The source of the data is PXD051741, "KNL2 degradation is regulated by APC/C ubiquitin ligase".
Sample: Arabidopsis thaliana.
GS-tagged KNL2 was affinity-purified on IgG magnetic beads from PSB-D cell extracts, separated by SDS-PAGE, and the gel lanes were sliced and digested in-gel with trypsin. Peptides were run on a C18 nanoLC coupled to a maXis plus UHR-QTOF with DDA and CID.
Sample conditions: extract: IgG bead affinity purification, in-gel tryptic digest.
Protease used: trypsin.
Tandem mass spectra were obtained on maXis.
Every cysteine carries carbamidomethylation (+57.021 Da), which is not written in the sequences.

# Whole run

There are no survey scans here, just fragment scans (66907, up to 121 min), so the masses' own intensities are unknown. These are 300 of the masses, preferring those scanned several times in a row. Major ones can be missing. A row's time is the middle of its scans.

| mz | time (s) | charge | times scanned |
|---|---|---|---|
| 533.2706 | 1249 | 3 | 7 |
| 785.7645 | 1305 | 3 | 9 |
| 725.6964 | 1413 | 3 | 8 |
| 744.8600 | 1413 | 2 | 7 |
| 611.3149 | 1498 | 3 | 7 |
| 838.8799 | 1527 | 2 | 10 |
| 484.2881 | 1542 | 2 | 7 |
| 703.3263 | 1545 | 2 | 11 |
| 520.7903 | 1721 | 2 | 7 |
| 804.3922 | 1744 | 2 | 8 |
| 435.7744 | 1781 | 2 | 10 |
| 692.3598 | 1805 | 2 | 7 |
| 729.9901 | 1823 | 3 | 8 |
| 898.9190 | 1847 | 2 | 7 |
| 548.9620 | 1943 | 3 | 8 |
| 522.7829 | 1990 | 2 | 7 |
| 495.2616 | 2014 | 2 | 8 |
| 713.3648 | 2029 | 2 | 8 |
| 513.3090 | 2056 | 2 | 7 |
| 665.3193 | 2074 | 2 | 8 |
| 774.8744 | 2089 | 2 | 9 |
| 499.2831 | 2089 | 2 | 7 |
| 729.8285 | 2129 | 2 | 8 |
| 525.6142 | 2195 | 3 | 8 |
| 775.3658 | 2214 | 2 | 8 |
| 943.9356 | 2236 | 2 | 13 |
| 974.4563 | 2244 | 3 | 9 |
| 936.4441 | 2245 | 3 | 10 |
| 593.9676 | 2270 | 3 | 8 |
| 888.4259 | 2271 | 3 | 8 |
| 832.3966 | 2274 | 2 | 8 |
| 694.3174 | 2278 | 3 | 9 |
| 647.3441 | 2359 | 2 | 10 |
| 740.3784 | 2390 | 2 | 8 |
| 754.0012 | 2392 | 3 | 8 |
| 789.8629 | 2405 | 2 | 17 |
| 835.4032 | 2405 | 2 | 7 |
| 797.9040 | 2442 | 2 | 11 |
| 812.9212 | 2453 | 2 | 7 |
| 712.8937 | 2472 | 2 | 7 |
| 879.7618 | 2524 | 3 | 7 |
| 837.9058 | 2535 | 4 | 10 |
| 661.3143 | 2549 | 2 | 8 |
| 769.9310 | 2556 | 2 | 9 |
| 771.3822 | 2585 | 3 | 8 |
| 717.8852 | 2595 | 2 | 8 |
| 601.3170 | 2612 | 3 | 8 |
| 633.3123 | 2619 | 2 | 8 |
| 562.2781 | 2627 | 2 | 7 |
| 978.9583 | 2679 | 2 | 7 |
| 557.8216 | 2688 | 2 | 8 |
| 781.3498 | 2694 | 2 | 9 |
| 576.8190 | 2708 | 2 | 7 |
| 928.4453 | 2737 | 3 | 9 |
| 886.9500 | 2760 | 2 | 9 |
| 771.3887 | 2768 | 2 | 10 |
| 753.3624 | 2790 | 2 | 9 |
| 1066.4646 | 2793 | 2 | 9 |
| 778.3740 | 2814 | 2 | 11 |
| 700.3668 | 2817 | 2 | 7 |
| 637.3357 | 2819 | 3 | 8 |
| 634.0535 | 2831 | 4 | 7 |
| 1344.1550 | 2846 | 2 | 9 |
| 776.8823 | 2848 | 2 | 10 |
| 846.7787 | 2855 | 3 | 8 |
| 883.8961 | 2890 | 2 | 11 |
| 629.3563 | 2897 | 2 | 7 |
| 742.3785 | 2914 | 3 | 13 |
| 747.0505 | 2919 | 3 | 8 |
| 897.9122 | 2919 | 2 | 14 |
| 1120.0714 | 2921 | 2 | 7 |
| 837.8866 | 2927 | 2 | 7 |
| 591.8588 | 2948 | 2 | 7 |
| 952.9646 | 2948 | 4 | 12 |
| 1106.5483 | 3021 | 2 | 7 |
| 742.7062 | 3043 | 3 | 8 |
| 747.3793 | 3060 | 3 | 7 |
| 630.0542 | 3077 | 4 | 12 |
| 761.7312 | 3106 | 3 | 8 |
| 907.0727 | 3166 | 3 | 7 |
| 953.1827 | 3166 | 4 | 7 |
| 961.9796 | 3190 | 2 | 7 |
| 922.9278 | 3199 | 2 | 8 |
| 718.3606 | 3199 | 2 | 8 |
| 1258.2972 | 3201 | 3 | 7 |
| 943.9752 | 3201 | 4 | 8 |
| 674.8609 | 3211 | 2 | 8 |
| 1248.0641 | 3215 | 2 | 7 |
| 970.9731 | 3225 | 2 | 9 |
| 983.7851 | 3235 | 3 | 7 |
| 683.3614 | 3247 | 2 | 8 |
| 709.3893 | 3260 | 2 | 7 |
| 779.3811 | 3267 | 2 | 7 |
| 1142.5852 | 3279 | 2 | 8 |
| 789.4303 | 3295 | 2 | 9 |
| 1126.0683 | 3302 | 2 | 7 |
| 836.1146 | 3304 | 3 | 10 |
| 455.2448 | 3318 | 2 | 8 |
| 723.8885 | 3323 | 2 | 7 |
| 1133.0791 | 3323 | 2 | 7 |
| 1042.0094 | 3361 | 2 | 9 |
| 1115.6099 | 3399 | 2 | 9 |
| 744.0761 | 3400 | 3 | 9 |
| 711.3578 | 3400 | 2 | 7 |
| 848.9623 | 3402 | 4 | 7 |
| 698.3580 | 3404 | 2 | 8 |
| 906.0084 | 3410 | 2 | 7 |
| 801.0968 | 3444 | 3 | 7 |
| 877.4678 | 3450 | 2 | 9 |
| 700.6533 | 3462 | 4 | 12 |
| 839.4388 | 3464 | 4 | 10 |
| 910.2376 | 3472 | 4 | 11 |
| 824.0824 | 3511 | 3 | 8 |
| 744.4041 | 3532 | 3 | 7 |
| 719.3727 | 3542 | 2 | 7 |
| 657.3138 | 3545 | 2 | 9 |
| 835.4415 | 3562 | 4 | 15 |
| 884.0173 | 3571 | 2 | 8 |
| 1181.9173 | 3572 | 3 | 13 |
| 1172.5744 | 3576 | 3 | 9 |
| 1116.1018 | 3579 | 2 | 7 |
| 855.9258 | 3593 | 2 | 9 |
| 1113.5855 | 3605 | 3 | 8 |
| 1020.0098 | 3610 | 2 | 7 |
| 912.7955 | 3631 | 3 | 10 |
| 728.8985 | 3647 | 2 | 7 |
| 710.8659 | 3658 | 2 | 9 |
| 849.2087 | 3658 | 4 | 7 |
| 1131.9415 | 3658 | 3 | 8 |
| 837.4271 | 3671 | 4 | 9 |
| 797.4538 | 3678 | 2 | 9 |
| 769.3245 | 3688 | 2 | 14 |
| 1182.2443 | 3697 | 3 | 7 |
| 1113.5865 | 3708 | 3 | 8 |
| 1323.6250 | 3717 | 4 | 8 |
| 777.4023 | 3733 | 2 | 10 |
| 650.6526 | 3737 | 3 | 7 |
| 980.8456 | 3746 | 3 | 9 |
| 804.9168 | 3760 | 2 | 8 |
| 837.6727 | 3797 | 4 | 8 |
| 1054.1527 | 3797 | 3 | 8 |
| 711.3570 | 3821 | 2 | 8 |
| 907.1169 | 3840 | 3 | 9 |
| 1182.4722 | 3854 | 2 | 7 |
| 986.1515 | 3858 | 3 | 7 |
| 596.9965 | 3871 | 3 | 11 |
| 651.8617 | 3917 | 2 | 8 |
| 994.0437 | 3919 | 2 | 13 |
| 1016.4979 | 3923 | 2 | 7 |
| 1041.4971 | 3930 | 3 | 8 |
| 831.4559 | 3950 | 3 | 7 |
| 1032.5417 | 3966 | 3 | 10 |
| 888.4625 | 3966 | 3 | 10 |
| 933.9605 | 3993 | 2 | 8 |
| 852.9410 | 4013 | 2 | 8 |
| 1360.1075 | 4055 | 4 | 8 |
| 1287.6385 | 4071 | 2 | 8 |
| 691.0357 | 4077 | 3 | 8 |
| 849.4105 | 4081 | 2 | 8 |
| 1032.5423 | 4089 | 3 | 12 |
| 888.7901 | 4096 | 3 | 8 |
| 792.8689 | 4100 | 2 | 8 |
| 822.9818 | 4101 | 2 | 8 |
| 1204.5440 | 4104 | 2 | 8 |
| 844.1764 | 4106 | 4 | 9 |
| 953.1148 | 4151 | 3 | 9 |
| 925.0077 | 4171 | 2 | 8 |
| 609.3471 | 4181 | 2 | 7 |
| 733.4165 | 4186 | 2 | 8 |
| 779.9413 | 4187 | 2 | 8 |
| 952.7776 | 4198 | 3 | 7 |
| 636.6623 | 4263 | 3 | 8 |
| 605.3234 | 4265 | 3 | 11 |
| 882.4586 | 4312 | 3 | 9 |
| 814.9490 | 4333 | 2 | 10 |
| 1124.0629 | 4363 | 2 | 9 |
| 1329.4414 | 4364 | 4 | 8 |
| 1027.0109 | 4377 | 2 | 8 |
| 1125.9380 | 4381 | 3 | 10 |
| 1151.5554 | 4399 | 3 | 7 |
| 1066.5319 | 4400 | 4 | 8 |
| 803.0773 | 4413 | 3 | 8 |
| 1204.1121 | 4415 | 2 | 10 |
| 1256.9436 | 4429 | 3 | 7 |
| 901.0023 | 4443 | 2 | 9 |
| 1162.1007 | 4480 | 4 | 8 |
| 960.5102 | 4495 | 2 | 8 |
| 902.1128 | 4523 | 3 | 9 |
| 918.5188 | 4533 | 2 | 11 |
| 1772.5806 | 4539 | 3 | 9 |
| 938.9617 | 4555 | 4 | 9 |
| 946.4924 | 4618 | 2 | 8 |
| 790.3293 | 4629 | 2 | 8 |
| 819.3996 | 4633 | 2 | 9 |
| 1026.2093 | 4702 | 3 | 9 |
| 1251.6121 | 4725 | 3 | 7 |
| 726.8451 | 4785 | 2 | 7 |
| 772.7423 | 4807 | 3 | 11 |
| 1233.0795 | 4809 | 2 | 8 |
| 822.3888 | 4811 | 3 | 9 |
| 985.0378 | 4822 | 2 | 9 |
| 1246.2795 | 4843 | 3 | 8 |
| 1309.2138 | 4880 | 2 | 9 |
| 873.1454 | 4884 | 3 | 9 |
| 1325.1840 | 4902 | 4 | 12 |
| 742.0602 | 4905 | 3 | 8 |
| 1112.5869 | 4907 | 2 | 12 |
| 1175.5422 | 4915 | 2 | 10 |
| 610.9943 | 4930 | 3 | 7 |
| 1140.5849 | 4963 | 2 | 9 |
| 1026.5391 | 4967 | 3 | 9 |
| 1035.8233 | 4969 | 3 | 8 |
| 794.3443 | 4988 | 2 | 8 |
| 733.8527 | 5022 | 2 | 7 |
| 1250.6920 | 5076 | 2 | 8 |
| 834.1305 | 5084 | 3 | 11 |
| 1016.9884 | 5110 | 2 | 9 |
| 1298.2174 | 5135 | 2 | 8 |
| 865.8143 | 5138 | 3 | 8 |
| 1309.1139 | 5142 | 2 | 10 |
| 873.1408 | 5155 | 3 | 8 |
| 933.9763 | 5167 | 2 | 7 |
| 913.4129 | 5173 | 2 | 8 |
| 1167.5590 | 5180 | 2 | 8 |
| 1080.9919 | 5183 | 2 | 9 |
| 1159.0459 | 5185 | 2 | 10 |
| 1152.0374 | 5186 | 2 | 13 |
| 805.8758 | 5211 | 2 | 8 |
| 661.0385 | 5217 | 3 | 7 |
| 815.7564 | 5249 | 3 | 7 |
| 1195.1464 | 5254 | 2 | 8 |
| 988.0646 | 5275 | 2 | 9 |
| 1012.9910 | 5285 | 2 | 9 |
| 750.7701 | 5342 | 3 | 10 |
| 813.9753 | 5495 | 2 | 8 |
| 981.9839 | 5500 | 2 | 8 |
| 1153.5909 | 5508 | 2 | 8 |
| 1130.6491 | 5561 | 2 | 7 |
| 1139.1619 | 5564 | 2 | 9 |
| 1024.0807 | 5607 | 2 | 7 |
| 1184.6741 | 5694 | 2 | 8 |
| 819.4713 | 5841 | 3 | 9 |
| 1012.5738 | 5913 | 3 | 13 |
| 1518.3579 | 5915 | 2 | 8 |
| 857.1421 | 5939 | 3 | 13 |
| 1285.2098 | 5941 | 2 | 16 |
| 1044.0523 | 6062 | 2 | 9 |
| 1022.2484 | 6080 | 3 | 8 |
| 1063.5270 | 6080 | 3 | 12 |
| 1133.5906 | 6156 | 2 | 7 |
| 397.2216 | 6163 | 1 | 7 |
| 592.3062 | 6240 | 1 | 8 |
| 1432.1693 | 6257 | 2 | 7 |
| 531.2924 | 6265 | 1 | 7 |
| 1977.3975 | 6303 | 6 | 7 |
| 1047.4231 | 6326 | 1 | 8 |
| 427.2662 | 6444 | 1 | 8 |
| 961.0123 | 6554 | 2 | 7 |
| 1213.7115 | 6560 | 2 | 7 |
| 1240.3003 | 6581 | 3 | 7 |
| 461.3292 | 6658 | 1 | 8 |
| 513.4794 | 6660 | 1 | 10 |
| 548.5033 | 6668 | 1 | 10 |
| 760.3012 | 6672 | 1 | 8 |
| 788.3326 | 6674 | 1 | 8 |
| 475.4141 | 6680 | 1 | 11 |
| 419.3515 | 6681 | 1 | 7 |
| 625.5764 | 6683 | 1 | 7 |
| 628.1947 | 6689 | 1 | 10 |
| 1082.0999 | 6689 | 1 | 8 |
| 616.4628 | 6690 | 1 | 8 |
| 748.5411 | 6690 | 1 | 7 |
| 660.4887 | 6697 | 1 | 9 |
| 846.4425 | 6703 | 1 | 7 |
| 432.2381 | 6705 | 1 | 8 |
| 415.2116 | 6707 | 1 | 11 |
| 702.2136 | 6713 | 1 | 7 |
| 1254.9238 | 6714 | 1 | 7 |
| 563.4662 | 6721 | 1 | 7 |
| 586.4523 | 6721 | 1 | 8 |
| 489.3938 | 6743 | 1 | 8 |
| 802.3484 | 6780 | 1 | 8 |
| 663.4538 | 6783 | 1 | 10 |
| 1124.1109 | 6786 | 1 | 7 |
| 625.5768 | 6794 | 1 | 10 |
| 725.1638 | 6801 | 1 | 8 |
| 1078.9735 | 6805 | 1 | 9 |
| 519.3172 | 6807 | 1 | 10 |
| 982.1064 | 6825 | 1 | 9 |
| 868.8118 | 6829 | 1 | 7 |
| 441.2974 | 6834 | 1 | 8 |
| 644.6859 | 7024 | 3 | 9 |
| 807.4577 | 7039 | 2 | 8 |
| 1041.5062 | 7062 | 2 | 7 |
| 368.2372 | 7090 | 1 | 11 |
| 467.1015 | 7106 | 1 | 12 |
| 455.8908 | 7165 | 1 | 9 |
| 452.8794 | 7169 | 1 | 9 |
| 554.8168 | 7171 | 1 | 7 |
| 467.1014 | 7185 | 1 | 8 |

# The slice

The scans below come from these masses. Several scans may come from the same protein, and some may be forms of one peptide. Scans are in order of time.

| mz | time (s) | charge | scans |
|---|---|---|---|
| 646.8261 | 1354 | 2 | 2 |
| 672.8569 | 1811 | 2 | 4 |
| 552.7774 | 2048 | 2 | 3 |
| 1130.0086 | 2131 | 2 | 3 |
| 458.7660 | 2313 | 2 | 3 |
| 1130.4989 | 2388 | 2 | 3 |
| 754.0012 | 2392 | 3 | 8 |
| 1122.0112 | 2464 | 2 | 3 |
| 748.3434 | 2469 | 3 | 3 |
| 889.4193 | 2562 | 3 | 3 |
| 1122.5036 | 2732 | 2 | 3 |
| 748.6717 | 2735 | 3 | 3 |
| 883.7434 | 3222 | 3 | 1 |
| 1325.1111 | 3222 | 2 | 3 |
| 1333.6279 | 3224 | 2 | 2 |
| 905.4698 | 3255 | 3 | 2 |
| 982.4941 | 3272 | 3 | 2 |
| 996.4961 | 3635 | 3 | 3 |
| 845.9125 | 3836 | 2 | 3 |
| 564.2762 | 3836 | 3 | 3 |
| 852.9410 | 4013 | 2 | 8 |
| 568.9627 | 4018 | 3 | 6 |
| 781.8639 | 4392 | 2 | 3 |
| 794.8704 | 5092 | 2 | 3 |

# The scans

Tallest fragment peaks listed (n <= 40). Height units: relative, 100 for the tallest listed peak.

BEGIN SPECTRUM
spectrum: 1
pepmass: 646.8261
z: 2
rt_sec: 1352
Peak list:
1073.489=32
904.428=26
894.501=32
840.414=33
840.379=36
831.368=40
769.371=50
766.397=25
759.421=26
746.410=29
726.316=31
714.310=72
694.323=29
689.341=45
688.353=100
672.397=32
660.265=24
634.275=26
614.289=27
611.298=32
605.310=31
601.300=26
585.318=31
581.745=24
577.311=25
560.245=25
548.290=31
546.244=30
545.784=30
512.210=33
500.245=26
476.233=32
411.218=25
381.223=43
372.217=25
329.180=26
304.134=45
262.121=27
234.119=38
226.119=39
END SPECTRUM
Identified fragments: no assignments
Top candidate: unidentified

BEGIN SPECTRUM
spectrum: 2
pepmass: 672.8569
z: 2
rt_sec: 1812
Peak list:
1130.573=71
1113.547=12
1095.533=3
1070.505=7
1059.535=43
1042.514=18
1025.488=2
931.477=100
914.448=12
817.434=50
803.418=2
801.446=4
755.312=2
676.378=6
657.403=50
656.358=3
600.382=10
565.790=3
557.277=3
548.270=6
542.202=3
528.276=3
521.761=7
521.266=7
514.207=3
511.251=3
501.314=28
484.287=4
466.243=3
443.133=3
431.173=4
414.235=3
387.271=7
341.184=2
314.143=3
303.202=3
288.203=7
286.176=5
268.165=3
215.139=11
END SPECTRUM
Identified fragments: 215.139 -> b2; 268.165 -> b3-H2O; 286.176 -> b3; 288.203 -> y2; 314.143 -> int. AQN; 387.271 -> y3; 414.235 -> b4; 431.173 -> int. NCGV; 466.243 -> y8++; 484.287 -> y4-NH3; 501.314 -> y4; 511.251 -> b5-NH3; 521.761 -> y9-NH3++; 528.276 -> b5; 557.277 -> y10-NH3++; 565.790 -> y10++; 600.382 -> y5; 657.403 -> y6; 817.434 -> y7; 914.448 -> y8-NH3; 931.477 -> y8; 1042.514 -> y9-NH3; 1059.535 -> y9; 1113.547 -> y10-NH3; 1130.573 -> y10
Top candidate: TLAQNCGVNVIR
Chance of being right: 0.99

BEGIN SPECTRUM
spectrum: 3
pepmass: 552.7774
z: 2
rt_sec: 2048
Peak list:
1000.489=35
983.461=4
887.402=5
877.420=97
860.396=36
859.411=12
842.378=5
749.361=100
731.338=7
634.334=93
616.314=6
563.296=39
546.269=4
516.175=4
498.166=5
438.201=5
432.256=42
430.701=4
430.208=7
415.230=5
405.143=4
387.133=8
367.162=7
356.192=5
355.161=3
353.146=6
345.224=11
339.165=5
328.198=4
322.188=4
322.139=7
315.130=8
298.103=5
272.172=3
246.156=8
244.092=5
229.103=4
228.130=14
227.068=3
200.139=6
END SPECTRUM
Identified fragments: 200.139 -> a2; 244.092 -> int. QD; 246.156 -> y2; 315.130 -> int. QDA; 328.198 -> a3; 339.165 -> b3-NH3; 345.224 -> y3; 356.192 -> b3; 405.143 -> int. DAMS; 415.230 -> y4-NH3; 430.208 -> y8-H2O++; 430.701 -> y8-NH3++; 432.256 -> y4; 546.269 -> y5-NH3; 563.296 -> y5; 634.334 -> y6; 749.361 -> y7; 842.378 -> b8-NH3; 860.396 -> y8-NH3; 877.420 -> y8
Top candidate: NLQDAMSVAR
Chance of being right: 0.99

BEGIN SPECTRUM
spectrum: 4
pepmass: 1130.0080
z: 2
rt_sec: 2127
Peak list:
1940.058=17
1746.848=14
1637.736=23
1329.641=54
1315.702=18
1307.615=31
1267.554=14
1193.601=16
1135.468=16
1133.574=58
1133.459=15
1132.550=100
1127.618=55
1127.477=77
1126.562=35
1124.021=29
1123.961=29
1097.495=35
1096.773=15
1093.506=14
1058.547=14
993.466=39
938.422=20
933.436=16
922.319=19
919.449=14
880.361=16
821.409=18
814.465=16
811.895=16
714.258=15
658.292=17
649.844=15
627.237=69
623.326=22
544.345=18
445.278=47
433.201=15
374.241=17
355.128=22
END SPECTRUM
Identified fragments: 880.361 -> b8; 993.466 -> y10
Top candidate: HANGENAWTGIDGNTGAIADM[+15.9949]K
Chance of being right: 0.60

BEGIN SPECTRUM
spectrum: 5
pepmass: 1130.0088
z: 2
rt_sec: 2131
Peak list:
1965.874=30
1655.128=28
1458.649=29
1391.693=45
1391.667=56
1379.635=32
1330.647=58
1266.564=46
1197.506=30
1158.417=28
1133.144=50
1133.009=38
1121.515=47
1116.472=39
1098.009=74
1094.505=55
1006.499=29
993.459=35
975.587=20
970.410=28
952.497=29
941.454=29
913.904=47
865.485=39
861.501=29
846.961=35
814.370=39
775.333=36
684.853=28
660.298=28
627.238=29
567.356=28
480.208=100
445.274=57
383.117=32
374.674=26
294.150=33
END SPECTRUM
Identified fragments: 294.150 -> y2; 480.208 -> y4; 993.459 -> y10; 1098.009 -> precursor-CH4SO++; 1121.515 -> precursor-NH3++; 1266.564 -> b12; 1379.635 -> y14; 1965.874 -> b20
Top candidate: HANGENAWTGIDGNTGAIADM[+15.9949]K
Chance of being right: 0.60

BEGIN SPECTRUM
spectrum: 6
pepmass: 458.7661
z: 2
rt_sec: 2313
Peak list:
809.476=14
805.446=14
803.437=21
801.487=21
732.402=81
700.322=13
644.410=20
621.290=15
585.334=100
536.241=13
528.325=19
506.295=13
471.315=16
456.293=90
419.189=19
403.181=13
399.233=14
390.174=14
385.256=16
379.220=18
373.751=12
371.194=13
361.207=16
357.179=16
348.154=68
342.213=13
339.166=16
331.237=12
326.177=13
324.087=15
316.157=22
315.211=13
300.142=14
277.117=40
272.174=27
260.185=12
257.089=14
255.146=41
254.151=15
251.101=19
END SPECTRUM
Identified fragments: 255.146 -> y2-NH3; 272.174 -> y2; 348.154 -> int. AFE; 385.256 -> y3; 419.189 -> int. AFEA; 456.293 -> y4; 585.334 -> y5; 732.402 -> y6; 803.437 -> y7
Top candidate: IAFEAIPR
Chance of being right: 0.99

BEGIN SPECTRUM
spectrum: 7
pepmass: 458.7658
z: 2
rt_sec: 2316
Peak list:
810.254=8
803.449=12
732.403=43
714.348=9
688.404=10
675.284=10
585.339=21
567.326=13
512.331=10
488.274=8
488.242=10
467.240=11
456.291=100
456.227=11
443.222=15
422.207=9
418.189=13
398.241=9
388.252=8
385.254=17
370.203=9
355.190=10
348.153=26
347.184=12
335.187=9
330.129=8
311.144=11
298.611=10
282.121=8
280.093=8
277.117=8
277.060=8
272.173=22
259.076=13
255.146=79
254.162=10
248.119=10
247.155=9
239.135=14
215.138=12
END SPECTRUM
Same precursor as scan 6 and at about the same time. The peaks in common include scan 6's y2, y3, y4, y5, y6 and y7.
Identified fragments: 254.162 -> y2-H2O; 255.146 -> y2-NH3; 272.173 -> y2; 277.117 -> int. FE; 348.153 -> int. AFE; 385.254 -> y3; 443.222 -> b4-H2O; 456.291 -> y4; 567.326 -> y5-H2O; 585.339 -> y5; 732.403 -> y6; 803.449 -> y7
Top candidate: IAFEAIPR
Chance of being right: 0.99

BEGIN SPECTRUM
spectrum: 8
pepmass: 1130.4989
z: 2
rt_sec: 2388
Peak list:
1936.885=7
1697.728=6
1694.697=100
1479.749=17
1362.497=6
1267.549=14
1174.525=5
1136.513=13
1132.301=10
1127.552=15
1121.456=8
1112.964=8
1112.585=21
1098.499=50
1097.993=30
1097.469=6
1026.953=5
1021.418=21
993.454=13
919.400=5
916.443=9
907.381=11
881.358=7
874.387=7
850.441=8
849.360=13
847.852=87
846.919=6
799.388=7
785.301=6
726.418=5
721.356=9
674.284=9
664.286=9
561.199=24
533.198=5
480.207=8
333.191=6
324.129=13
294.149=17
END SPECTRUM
Identified fragments: 294.149 -> y2; 324.129 -> b3; 480.207 -> y4; 721.356 -> y7; 881.358 -> b8; 993.454 -> y10; 1021.418 -> b10-H2O; 1098.499 -> precursor-CH4SO++; 1267.549 -> b12; 1936.885 -> y19
Top candidate: HAN[+0.9840]GENAWTGIDGNTGAIADM[+15.9949]K
Chance of being right: 0.80

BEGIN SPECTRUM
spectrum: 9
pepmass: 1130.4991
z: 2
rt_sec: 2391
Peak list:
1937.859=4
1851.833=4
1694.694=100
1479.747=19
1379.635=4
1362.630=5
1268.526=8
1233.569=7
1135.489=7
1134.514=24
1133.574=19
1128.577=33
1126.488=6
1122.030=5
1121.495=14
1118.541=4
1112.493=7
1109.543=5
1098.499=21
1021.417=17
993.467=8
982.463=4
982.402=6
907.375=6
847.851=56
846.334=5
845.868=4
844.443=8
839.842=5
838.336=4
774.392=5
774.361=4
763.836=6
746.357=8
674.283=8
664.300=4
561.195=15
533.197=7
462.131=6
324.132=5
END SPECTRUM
Identified fragments: 324.132 -> b3; 774.361 -> y15-H2O++; 982.402 -> b9; 993.467 -> y10; 1021.417 -> b10-H2O; 1098.499 -> precursor-CH4SO++; 1121.495 -> precursor-H2O++; 1134.514 -> b11-H2O; 1135.489 -> b11-NH3; 1362.630 -> y14-NH3; 1379.635 -> y14; 1851.833 -> b19
Top candidate: HAN[+0.9840]GENAWTGIDGNTGAIADM[+15.9949]K
Chance of being right: 0.50
Lower-ranked matches: HANGEN[+0.9840]AWTGIDGNTGAIADM[+15.9949]K - 0.05
Too few site-determining ions to place the modification firmly.

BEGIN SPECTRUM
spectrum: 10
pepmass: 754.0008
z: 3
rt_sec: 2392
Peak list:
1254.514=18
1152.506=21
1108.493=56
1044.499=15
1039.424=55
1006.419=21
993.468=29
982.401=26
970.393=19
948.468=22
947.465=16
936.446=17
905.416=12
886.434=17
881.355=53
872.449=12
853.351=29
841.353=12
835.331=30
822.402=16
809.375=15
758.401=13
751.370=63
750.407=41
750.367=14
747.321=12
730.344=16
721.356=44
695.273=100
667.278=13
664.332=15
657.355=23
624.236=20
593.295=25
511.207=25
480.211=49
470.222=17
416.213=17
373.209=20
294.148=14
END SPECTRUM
Identified fragments: 294.148 -> y2; 416.213 -> y4-CH4SO; 480.211 -> y4; 511.207 -> b10-H2O++; 593.295 -> y5; 624.236 -> b6; 657.355 -> y7-CH4SO; 664.332 -> y6; 667.278 -> a7; 695.273 -> b7; 721.356 -> y7; 758.401 -> y8-CH4SO; 822.402 -> y8; 872.449 -> y9-CH4SO; 881.355 -> b8; 936.446 -> y9; 982.401 -> b9; 993.468 -> y10; 1039.424 -> b10; 1044.499 -> y11-CH4SO; 1108.493 -> y11; 1152.506 -> b11
Top candidate: HAN[+0.9840]GENAWTGIDGNTGAIADM[+15.9949]K
Chance of being right: 0.75
Lower-ranked matches: HANGEN[+0.9840]AWTGIDGNTGAIADM[+15.9949]K - 0.15
Too few site-determining ions to place the modification firmly.

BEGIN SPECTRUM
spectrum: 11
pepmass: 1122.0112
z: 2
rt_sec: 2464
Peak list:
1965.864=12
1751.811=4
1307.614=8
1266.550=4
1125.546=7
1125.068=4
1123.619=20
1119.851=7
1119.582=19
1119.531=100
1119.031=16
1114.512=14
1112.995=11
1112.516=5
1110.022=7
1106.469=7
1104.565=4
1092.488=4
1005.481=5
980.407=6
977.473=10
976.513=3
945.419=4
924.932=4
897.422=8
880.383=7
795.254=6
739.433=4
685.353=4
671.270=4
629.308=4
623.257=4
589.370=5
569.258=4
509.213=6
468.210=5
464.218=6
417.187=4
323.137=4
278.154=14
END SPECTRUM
Identified fragments: 278.154 -> y2; 464.218 -> y4; 509.213 -> b5; 623.257 -> b6; 880.383 -> b8; 977.473 -> y10; 1092.488 -> y11; 1112.995 -> precursor-H2O++; 1266.550 -> b12; 1965.864 -> b20
Top candidate: HANGENAWTGIDGNTGAIADMK
Chance of being right: 0.90

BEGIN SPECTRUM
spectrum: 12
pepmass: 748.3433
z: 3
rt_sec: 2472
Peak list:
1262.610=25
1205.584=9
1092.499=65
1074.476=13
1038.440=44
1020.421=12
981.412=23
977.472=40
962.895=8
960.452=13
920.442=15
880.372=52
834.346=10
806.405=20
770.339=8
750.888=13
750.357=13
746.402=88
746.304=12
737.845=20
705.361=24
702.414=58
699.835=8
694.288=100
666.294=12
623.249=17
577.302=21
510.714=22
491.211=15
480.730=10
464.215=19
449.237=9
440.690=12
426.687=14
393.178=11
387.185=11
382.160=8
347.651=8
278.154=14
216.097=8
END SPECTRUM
The same neutral mass as scan 11, in a different charge state and at about the same time. Recurring here: scan 11's b6, b8, y2, y4, y10 and y11.
Identified fragments: 216.097 -> int. NT; 278.154 -> y2; 347.651 -> b7++; 387.185 -> int. TGID; 393.178 -> y3; 440.690 -> b8++; 464.215 -> y4; 480.730 -> y10-NH3++; 491.211 -> b9++; 510.714 -> b10-H2O++; 577.302 -> y5; 623.249 -> b6; 666.294 -> a7; 694.288 -> b7; 705.361 -> y7; 806.405 -> y8; 880.372 -> b8; 920.442 -> y9; 960.452 -> y10-NH3; 977.472 -> y10; 981.412 -> b9; 1020.421 -> b10-H2O; 1038.440 -> b10; 1074.476 -> y11-H2O; 1092.499 -> y11; 1205.584 -> y12; 1262.610 -> y13
Top candidate: HANGENAWTGIDGNTGAIADMK
Chance of being right: 0.99

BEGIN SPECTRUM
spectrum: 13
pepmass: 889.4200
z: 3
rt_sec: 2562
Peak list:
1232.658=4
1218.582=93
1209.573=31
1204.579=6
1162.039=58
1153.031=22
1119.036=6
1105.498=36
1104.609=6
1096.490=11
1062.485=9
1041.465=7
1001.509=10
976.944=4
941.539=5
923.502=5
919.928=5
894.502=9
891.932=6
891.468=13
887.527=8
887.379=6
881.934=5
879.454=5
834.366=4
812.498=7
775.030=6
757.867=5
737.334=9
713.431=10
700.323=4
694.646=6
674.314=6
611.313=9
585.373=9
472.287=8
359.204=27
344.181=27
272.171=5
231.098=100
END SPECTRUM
Identified fragments: 231.098 -> y2; 344.181 -> y3; 919.928 -> b19++; 976.944 -> b20++; 1041.465 -> b21++; 1096.490 -> b22-H2O++; 1105.498 -> b22++; 1153.031 -> b23-H2O++; 1162.039 -> b23++; 1209.573 -> b24-H2O++; 1218.582 -> b24++
Top candidate: QAPGSGPSKPTIETEGDADNEQILPD
Chance of being right: 0.60
Likely interfering peptide: NLNNSQYEVQIISPR, charge 2, m/z 887.96; its peaks: 272.171 -> y2; 359.204 -> y3; 472.287 -> y4; 585.373 -> y5; 713.431 -> y6; 812.498 -> y7; 941.539 -> y8; 1062.485 -> b9; 1104.609 -> y9; 1232.658 -> y10

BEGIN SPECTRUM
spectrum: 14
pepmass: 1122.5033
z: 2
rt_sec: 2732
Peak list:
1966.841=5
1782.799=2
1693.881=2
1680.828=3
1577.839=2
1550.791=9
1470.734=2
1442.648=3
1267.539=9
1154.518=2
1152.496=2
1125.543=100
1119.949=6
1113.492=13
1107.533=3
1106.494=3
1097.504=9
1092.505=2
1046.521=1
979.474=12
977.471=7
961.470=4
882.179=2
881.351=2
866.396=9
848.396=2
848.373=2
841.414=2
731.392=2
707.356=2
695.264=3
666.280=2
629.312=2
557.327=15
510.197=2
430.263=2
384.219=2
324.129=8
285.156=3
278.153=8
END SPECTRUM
Against scan 12, this peptide measures about 0.98 Da heavier. Recurring here: scan 12's y2, y10 and y11. Moved by the same mass: that scan's b7 to 695.264, b8 to 881.351.
Identified fragments: 278.153 -> y2; 324.129 -> b3; 510.197 -> b5; 695.264 -> b7; 881.351 -> b8; 977.471 -> y10; 1092.505 -> y11; 1113.492 -> precursor-H2O++; 1152.496 -> b11; 1267.539 -> b12; 1966.841 -> b20
Top candidate: HAN[+0.9840]GENAWTGIDGNTGAIADMK
Chance of being right: 0.85

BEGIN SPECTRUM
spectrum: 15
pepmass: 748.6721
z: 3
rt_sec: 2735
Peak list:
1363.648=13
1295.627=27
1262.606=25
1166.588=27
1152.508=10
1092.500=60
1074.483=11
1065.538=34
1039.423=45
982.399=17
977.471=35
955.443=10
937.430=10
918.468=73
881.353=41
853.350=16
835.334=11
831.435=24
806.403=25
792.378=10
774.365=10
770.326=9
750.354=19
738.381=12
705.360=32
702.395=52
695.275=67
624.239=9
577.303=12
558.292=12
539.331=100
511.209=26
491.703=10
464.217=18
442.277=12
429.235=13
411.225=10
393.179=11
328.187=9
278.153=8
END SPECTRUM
Same neutral mass as scan 14, in a different charge state and at about the same time. Recurring here: that scan's b7, b8, b11, y2, y10 and y11.
Identified fragments: 278.153 -> y2; 393.179 -> y3; 464.217 -> y4; 491.703 -> b9++; 511.209 -> b10-H2O++; 577.303 -> y5; 624.239 -> b6; 695.275 -> b7; 705.360 -> y7; 770.326 -> b15++; 806.403 -> y8; 881.353 -> b8; 977.471 -> y10; 982.399 -> b9; 1039.423 -> b10; 1074.483 -> y11-H2O; 1092.500 -> y11; 1152.508 -> b11; 1262.606 -> y13; 1363.648 -> y14
Top candidate: HAN[+0.9840]GENAWTGIDGNTGAIADMK
Chance of being right: 0.75
Lower-ranked matches: HANGEN[+0.9840]AWTGIDGNTGAIADMK - 0.15
Too few site-determining ions to place the modification firmly.

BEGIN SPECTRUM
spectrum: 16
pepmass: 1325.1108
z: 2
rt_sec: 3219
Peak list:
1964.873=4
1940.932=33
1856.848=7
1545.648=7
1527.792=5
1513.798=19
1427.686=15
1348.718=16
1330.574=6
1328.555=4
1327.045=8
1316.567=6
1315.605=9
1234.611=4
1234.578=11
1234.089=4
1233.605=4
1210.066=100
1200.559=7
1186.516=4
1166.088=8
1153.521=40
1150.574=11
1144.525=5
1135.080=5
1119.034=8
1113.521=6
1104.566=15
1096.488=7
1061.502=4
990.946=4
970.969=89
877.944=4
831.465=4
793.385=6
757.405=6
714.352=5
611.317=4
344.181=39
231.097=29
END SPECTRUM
Identified fragments: 231.097 -> y2; 344.181 -> y3; 793.385 -> b9; 1104.566 -> b12; 1113.521 -> y21++; 1144.525 -> b23-H2O++; 1153.521 -> b23++; 1186.516 -> y11; 1210.066 -> b24++; 1233.605 -> b13; 1234.089 -> y24++; 1234.611 -> b13 13C; 1545.648 -> y14; 1856.848 -> y17
Top candidate: [-17.0265]-QAPGSGPSKPTIETEGDADNEQILPD
Chance of being right: 0.90

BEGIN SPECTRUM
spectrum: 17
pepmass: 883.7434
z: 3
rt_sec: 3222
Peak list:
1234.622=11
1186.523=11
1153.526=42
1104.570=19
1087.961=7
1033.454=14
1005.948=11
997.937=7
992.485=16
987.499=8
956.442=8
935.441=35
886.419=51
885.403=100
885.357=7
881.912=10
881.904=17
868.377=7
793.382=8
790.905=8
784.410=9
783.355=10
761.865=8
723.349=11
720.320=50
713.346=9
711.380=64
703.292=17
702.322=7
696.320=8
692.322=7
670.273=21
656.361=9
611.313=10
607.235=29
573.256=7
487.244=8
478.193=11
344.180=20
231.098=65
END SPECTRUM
The same neutral mass as scan 16, in a different charge state and at about the same time. Shared peaks include scan 16's b9, b12, b23++, y2, y3 and y11.
Identified fragments: 231.098 -> y2; 344.180 -> y3; 487.244 -> b11-H2O++; 723.349 -> b15-H2O++; 793.382 -> b9; 1104.570 -> b12; 1153.526 -> b23++; 1186.523 -> y11
Top candidate: [-17.0265]-QAPGSGPSKPTIETEGDADNEQILPD
Chance of being right: 0.60

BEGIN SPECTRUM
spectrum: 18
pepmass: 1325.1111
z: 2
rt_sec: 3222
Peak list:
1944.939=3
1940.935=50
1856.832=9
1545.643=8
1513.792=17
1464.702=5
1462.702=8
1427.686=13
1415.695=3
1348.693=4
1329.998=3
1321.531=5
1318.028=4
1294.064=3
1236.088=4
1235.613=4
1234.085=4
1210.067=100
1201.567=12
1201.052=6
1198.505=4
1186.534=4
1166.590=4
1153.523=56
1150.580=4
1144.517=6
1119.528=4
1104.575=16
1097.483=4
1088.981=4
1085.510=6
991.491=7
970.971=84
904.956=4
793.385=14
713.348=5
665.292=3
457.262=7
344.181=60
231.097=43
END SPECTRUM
Same precursor as scan 16 and at about the same time. The peaks in common include scan 16's b23++, b24++, y2, y3, y11, y14, y17 and y24++.
Identified fragments: 231.097 -> y2; 344.181 -> y3; 457.262 -> y4; 665.292 -> b8; 793.385 -> b9; 991.491 -> b11; 1104.575 -> b12; 1144.517 -> b23-H2O++; 1153.523 -> b23++; 1186.534 -> y11; 1201.052 -> b24-H2O++; 1201.567 -> b24-NH3++; 1210.067 -> b24++; 1234.085 -> y24++; 1545.643 -> y14; 1856.832 -> y17
Top candidate: [-17.0265]-QAPGSGPSKPTIETEGDADNEQILPD
Chance of being right: 0.90

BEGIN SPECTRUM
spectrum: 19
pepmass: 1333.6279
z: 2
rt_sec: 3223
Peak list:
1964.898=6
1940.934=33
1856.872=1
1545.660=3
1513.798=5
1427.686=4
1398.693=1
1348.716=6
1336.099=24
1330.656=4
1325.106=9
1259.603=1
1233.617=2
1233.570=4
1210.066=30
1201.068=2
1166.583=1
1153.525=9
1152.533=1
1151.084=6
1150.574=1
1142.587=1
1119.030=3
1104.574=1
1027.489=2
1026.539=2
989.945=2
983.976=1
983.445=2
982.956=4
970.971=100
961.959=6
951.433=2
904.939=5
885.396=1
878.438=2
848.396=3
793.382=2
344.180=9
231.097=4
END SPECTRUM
Relative to scan 18, the neutral mass is about 17.03 Da heavier. The peaks in common include that scan's y2, y3, y14 and y17.
Identified fragments: 231.097 -> y2; 344.180 -> y3; 793.382 -> b9-NH3; 983.976 -> y18-H2O++; 1027.489 -> y19-H2O++; 1104.574 -> b12-NH3; 1153.525 -> b23-NH3++; 1210.066 -> b24-NH3++; 1233.617 -> b13-NH3; 1325.106 -> precursor-NH3++; 1545.660 -> y14; 1856.872 -> y17
Top candidate: QAPGSGPSKPTIETEGDADNEQILPD
Chance of being right: 0.60

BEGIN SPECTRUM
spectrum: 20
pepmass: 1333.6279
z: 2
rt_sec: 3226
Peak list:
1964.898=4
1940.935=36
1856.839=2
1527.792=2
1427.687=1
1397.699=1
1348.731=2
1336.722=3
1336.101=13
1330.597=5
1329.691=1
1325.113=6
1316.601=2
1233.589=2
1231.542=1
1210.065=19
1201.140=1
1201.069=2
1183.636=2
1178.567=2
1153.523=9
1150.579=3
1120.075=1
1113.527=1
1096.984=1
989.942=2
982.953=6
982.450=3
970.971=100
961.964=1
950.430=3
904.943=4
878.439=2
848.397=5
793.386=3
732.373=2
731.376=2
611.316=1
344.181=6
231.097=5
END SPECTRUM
Compared with scan 18, the neutral mass is about 17.03 Da heavier. Recurring here: that scan's y2, y3 and y17.
Identified fragments: 231.097 -> y2; 344.181 -> y3; 793.386 -> b9-NH3; 1096.984 -> b22-NH3++; 1113.527 -> y21++; 1153.523 -> b23-NH3++; 1210.065 -> b24-NH3++; 1233.589 -> b13-NH3; 1325.113 -> precursor-NH3++; 1856.839 -> y17
Top candidate: QAPGSGPSKPTIETEGDADNEQILPD
Chance of being right: 0.60

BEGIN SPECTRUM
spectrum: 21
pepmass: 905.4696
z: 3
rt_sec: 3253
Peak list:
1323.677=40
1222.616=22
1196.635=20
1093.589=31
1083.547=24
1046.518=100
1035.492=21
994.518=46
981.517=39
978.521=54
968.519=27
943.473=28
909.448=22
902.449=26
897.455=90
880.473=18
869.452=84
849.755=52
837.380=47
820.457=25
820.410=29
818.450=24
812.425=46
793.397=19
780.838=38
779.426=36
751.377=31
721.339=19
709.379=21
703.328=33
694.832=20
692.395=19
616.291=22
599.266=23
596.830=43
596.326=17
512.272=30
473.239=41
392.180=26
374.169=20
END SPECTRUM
Identified fragments: 692.395 -> y6; 820.457 -> y8; 897.455 -> b17++; 978.521 -> y10
Top candidate: GAVIVNRPDELQESDIGTGAGLFEVK
Chance of being right: 0.60

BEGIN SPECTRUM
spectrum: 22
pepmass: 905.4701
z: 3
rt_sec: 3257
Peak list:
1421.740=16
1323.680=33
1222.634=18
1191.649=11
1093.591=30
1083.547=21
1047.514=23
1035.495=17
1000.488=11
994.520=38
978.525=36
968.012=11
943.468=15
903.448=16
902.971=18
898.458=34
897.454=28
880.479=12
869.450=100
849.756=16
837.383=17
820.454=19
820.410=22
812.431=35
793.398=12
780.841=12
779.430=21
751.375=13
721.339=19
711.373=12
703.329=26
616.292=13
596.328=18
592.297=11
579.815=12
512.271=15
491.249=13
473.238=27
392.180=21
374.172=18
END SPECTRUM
Identified fragments: 711.373 -> b13++; 820.454 -> y8; 897.454 -> b17++; 978.525 -> y10; 1421.740 -> b13
Top candidate: GAVIVNRPDELQESDIGTGAGLFEVK
Chance of being right: 0.60

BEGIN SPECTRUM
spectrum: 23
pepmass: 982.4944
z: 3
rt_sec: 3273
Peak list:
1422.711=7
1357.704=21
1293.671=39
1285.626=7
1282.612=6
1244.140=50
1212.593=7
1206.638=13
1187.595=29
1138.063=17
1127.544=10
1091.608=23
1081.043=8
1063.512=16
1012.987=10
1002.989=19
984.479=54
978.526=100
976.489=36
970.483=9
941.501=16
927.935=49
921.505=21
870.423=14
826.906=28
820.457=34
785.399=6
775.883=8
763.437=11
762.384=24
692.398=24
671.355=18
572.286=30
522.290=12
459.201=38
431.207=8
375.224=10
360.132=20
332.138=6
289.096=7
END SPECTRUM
Identified fragments: 289.096 -> b3; 332.138 -> a4; 360.132 -> b4; 375.224 -> y3; 431.207 -> a5; 459.201 -> b5; 522.290 -> y4; 572.286 -> b6; 671.355 -> b7; 692.398 -> y6; 762.384 -> b14++; 763.437 -> y7; 775.883 -> y15++; 785.399 -> b8; 820.457 -> y8; 826.906 -> b15++; 870.423 -> b16++; 921.505 -> y9; 927.935 -> b17++; 941.501 -> b9; 976.489 -> precursor-H2O+++; 978.526 -> y10; 984.479 -> b18++; 1002.989 -> y19++; 1012.987 -> b19++; 1063.512 -> b20++; 1081.043 -> y20++; 1091.608 -> y11; 1127.544 -> b22++; 1138.063 -> y21++; 1187.595 -> y22++; 1206.638 -> y12; 1212.593 -> b24++; 1244.140 -> y23++; 1282.612 -> b12; 1293.671 -> y13; 1357.704 -> y26++; 1422.711 -> y14
Top candidate: ACGAVIVNRPDELQESDIGTGAGLFEVK
Chance of being right: 0.99

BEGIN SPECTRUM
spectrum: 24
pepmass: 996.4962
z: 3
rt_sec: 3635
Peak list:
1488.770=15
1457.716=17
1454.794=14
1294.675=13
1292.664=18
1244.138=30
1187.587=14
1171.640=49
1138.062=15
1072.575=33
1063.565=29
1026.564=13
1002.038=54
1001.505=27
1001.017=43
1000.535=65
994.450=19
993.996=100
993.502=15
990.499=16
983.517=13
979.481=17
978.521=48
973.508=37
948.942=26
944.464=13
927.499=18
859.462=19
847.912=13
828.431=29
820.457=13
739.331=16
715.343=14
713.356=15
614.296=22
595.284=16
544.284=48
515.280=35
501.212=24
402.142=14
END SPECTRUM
Identified fragments: 402.142 -> b4; 501.212 -> b5; 614.296 -> b6; 713.356 -> b7; 820.457 -> y8; 847.912 -> b15++; 948.942 -> b17++; 978.521 -> y10; 983.517 -> b9; 990.499 -> precursor-H2O+++; 993.996 -> y19-H2O++; 1138.062 -> y21++; 1187.587 -> y22++; 1244.138 -> y23++
Top candidate: [+42.0106]-ACGAVIVNRPDELQESDIGTGAGLFEVK
Chance of being right: 0.35

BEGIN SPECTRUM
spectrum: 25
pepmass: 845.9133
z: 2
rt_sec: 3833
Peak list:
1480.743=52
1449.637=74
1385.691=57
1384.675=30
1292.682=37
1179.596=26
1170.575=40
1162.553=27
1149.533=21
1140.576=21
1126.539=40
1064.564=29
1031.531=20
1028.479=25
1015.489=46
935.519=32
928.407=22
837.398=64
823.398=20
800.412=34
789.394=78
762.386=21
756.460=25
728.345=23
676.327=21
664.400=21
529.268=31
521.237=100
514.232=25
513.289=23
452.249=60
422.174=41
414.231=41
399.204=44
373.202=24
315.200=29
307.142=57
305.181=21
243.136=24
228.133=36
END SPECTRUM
Identified fragments: 307.142 -> y2; 414.231 -> b4; 422.174 -> y3; 521.237 -> y4; 529.268 -> b5; 676.327 -> b6; 823.398 -> b7; 837.398 -> precursor-NH3++; 1015.489 -> y8; 1162.553 -> y9; 1170.575 -> b10; 1384.675 -> b12; 1449.637 -> y12
Top candidate: KIGDDFFSFIVDCK
Chance of being right: 0.99
Likely interfering peptide: LPGMIDEGDVLVFASK, charge 2, m/z 845.94; its peaks: 305.181 -> y3; 399.204 -> b4; 452.249 -> y4; 664.400 -> y6; 928.407 -> b9; 935.519 -> y9; 1064.564 -> y10

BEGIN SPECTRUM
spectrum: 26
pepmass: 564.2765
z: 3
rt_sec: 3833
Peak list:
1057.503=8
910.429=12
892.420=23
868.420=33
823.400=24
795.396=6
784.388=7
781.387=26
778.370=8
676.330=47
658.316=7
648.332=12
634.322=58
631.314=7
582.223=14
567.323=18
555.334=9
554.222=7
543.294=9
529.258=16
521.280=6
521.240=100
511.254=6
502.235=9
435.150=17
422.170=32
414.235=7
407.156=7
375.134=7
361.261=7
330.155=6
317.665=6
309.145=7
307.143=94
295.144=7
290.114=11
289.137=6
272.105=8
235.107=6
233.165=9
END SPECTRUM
Same neutral mass as scan 25, at another charge and at about the same time. The peaks in common include scan 25's b4, b5, b6, b7, y2, y3 and y4.
Identified fragments: 235.107 -> int. FS; 290.114 -> y2-NH3; 295.144 -> int. FF; 307.143 -> y2; 317.665 -> y5++; 330.155 -> b6-NH3++; 375.134 -> int. VDC; 414.235 -> b4; 422.170 -> y3; 435.150 -> int. GDDF; 511.254 -> b5-H2O; 521.240 -> y4; 529.258 -> b5; 634.322 -> y5; 648.332 -> a6; 658.316 -> b6-H2O; 676.330 -> b6; 781.387 -> y6; 823.400 -> b7; 868.420 -> y7; 892.420 -> b8-H2O; 910.429 -> b8; 1057.503 -> b9
Top candidate: KIGDDFFSFIVDCK
Chance of being right: 0.99

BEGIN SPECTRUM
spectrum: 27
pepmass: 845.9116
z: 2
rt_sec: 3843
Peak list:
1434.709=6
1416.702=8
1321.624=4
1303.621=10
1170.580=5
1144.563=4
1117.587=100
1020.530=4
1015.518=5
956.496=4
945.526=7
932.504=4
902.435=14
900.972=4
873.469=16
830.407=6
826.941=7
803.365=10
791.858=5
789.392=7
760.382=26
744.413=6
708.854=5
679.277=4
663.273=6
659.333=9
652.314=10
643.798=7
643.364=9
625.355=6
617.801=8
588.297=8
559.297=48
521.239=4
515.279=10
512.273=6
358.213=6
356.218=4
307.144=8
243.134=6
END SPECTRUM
The same precursor as scan 25 and at about the same time. Recurring here: that scan's b10, y2 and y4.
Identified fragments: 307.144 -> y2; 521.239 -> y4; 1144.563 -> y9-H2O; 1170.580 -> b10
Top candidate: KIGDDFFSFIVDCK
Chance of being right: 0.60

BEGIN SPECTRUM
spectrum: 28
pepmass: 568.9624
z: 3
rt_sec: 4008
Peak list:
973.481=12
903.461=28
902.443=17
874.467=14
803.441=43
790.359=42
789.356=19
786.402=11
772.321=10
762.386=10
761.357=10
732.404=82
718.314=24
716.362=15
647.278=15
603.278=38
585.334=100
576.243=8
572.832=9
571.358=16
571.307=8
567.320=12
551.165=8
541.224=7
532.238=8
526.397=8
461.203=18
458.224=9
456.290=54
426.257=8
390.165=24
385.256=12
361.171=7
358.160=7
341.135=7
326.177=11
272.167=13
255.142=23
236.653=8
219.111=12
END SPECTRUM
Against scan 6, the neutral mass is about 788.35 Da heavier. The peaks in common include that scan's y2, y3, y4, y5, y6 and y7.
Identified fragments: 219.111 -> int. AF; 255.142 -> y2-NH3; 272.167 -> y2; 385.256 -> y3; 390.165 -> int. PYE; 456.290 -> y4; 461.203 -> int. PYEA; 532.238 -> int. PYEAA; 567.320 -> y5-H2O; 576.243 -> b4; 585.334 -> y5; 603.278 -> int. PYEAAA; 647.278 -> b5; 718.314 -> b6; 732.404 -> y6; 761.357 -> a7; 786.402 -> y7-NH3; 789.356 -> b7; 803.441 -> y7; 902.443 -> b8; 973.481 -> b9
Top candidate: WPYEAAAIAFEAIPR
Chance of being right: 0.99

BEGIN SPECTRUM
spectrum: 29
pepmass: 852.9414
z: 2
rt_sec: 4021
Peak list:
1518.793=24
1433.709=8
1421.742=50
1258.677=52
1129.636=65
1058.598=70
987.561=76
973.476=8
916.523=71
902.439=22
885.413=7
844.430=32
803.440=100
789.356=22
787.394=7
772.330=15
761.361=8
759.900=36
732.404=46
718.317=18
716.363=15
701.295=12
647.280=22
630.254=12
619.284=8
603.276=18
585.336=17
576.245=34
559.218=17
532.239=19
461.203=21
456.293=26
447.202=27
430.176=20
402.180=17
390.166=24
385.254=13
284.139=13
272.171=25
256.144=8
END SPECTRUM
The same neutral mass as scan 28, in a different charge state and at about the same time. Shared peaks include scan 28's b8, b9, y2, y3, y4, y5, y6 and y7.
Identified fragments: 256.144 -> a2; 272.171 -> y2; 284.139 -> b2; 385.254 -> y3; 390.166 -> int. PYE; 447.202 -> b3; 456.293 -> y4; 461.203 -> int. PYEA; 532.239 -> int. PYEAA; 576.245 -> b4; 585.336 -> y5; 603.276 -> int. PYEAAA; 619.284 -> a5; 647.280 -> b5; 718.317 -> b6; 732.404 -> y6; 759.900 -> y14++; 761.361 -> a7; 789.356 -> b7; 803.440 -> y7; 844.430 -> precursor-NH3++; 902.439 -> b8; 916.523 -> y8; 973.476 -> b9; 987.561 -> y9; 1058.598 -> y10; 1129.636 -> y11; 1258.677 -> y12; 1421.742 -> y13; 1433.709 -> b13; 1518.793 -> y14
Top candidate: WPYEAAAIAFEAIPR
Chance of being right: 0.99

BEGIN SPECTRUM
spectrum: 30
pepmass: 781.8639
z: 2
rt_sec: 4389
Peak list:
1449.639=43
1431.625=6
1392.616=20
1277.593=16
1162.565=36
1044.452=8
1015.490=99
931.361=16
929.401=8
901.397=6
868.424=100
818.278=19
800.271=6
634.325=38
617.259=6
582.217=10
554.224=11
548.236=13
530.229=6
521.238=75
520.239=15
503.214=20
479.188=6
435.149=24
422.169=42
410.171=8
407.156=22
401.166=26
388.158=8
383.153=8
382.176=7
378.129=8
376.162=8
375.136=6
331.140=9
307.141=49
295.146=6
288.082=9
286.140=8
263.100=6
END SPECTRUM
Compared with scan 26, this peptide measures about 128.09 Da lighter. The peaks in common include scan 26's y2, y3, y4, y5 and y7. Moved by the same mass: scan 26's b4 to 286.140 (b3 here), b5 to 401.166 (b4 here), b6 to 548.236 (b5 here), b9 to 929.401 (b8 here).
Identified fragments: 286.140 -> b3; 288.082 -> int. GDD; 295.146 -> int. FF; 307.141 -> y2; 375.136 -> int. VDC; 378.129 -> int. DDF; 382.176 -> int. FFS; 383.153 -> b4-H2O; 401.166 -> b4; 410.171 -> int. DFF; 422.169 -> y3; 435.149 -> int. GDDF; 520.239 -> a5; 521.238 -> y4; 530.229 -> b5-H2O; 548.236 -> b5; 634.325 -> y5; 868.424 -> y7; 929.401 -> b8; 1015.490 -> y8; 1162.565 -> y9; 1277.593 -> y10; 1392.616 -> y11; 1431.625 -> y12-H2O; 1449.639 -> y12
Top candidate: IGDDFFSFIVDCK
Chance of being right: 0.99

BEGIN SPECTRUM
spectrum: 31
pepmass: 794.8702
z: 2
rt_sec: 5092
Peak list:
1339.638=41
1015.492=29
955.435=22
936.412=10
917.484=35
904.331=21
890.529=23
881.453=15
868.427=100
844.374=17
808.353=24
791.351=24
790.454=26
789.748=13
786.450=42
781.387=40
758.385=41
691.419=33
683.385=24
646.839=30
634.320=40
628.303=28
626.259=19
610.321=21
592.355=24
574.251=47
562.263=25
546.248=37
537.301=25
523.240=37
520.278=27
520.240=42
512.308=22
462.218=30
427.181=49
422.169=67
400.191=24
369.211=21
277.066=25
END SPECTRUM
Relative to scan 30, this peptide measures about 26.01 Da heavier. The peaks in common include scan 30's y3, y5, y7 and y8. Shifted by that mass: that scan's b4 to 427.181, b5 to 574.251, b8 to 955.435.
Identified fragments: 422.169 -> y3; 427.181 -> b4; 574.251 -> b5; 634.320 -> y5; 781.387 -> y6; 808.353 -> b7; 868.427 -> y7; 955.435 -> b8; 1015.492 -> y8
Top candidate: [+26.0157]-IGDDFFSFIVDCK
Chance of being right: 0.90

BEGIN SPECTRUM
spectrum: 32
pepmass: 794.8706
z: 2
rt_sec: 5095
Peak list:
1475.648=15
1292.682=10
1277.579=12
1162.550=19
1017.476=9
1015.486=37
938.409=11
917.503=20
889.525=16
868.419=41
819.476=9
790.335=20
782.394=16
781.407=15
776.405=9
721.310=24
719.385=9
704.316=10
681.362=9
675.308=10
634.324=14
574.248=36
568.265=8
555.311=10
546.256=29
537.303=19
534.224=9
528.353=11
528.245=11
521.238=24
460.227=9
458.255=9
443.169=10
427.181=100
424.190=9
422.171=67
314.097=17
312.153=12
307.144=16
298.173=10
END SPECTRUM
The same precursor as scan 31 and at about the same time. The peaks in common include scan 31's b4, b5, y3, y5, y7 and y8.
Identified fragments: 307.144 -> y2; 312.153 -> b3; 422.171 -> y3; 427.181 -> b4; 521.238 -> y4; 546.256 -> a5; 574.248 -> b5; 634.324 -> y5; 721.310 -> b6; 790.335 -> b7-H2O; 868.419 -> y7; 1015.486 -> y8; 1162.550 -> y9; 1277.579 -> y10
Top candidate: [+26.0157]-IGDDFFSFIVDCK
Chance of being right: 0.85

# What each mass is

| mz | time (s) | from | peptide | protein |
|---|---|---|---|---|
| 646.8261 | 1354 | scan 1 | unknown | - |
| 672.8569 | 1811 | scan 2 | TLAQNCGVNVIR | CCT3 |
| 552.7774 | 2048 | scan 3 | NLQDAMSVAR | CCT3 |
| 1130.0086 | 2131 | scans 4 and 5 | HANGENAWTGIDGNTGAIADM[+15.9949]K (uncertain) | CCT3, if the peptide is right |
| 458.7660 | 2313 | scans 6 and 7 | IAFEAIPR | CCT3 |
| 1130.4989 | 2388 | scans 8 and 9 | HAN[+0.9840]GENAWTGIDGNTGAIADM[+15.9949]K (uncertain) | CCT3, if the peptide is right |
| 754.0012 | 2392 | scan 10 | HAN[+0.9840]GENAWTGIDGNTGAIADM[+15.9949]K (site uncertain) | CCT3 |
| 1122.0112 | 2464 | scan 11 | HANGENAWTGIDGNTGAIADMK | CCT3 |
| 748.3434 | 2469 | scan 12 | HANGENAWTGIDGNTGAIADMK | CCT3 |
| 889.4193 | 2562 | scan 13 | QAPGSGPSKPTIETEGDADNEQILPD (uncertain) | CCT3, if the peptide is right |
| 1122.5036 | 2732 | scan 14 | HAN[+0.9840]GENAWTGIDGNTGAIADMK | CCT3 |
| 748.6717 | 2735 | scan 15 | HAN[+0.9840]GENAWTGIDGNTGAIADMK (site uncertain) | CCT3 |
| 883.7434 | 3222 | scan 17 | [-17.0265]-QAPGSGPSKPTIETEGDADNEQILPD (uncertain) | CCT3, if the peptide is right |
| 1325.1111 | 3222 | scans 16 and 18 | [-17.0265]-QAPGSGPSKPTIETEGDADNEQILPD | CCT3 |
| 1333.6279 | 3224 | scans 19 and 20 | QAPGSGPSKPTIETEGDADNEQILPD (uncertain) | CCT3, if the peptide is right |
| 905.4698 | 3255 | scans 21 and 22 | GAVIVNRPDELQESDIGTGAGLFEVK (uncertain) | CCT3, if the peptide is right |
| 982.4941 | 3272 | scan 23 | ACGAVIVNRPDELQESDIGTGAGLFEVK | CCT3 |
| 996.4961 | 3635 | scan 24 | [+42.0106]-ACGAVIVNRPDELQESDIGTGAGLFEVK (only a guess) | CCT3, if the peptide is right |
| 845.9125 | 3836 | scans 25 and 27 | KIGDDFFSFIVDCK | CCT3 |
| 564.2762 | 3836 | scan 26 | KIGDDFFSFIVDCK | CCT3 |
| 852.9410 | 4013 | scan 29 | WPYEAAAIAFEAIPR | CCT3 |
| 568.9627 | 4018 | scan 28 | WPYEAAAIAFEAIPR | CCT3 |
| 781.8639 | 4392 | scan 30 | IGDDFFSFIVDCK | CCT3 |
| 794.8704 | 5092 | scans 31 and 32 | [+26.0157]-IGDDFFSFIVDCK | CCT3 |

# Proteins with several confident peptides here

- Scans 2, 3, 6, 7, 10, 11, 12, 14, 15, 16, 18, 23, 25, 26, 28, 29, 30, 31 and 32: 9 peptides of T-complex protein 1 subunit gamma (CCT3, Q84WV1). These scans cover residues 326-367, 390-399, 435-461, 470-491 and 530-555 of its 555 residues. Scans 4, 5, 8, 9, 13, 17, 19, 20, 21, 22, 24 and 27 may belong here too.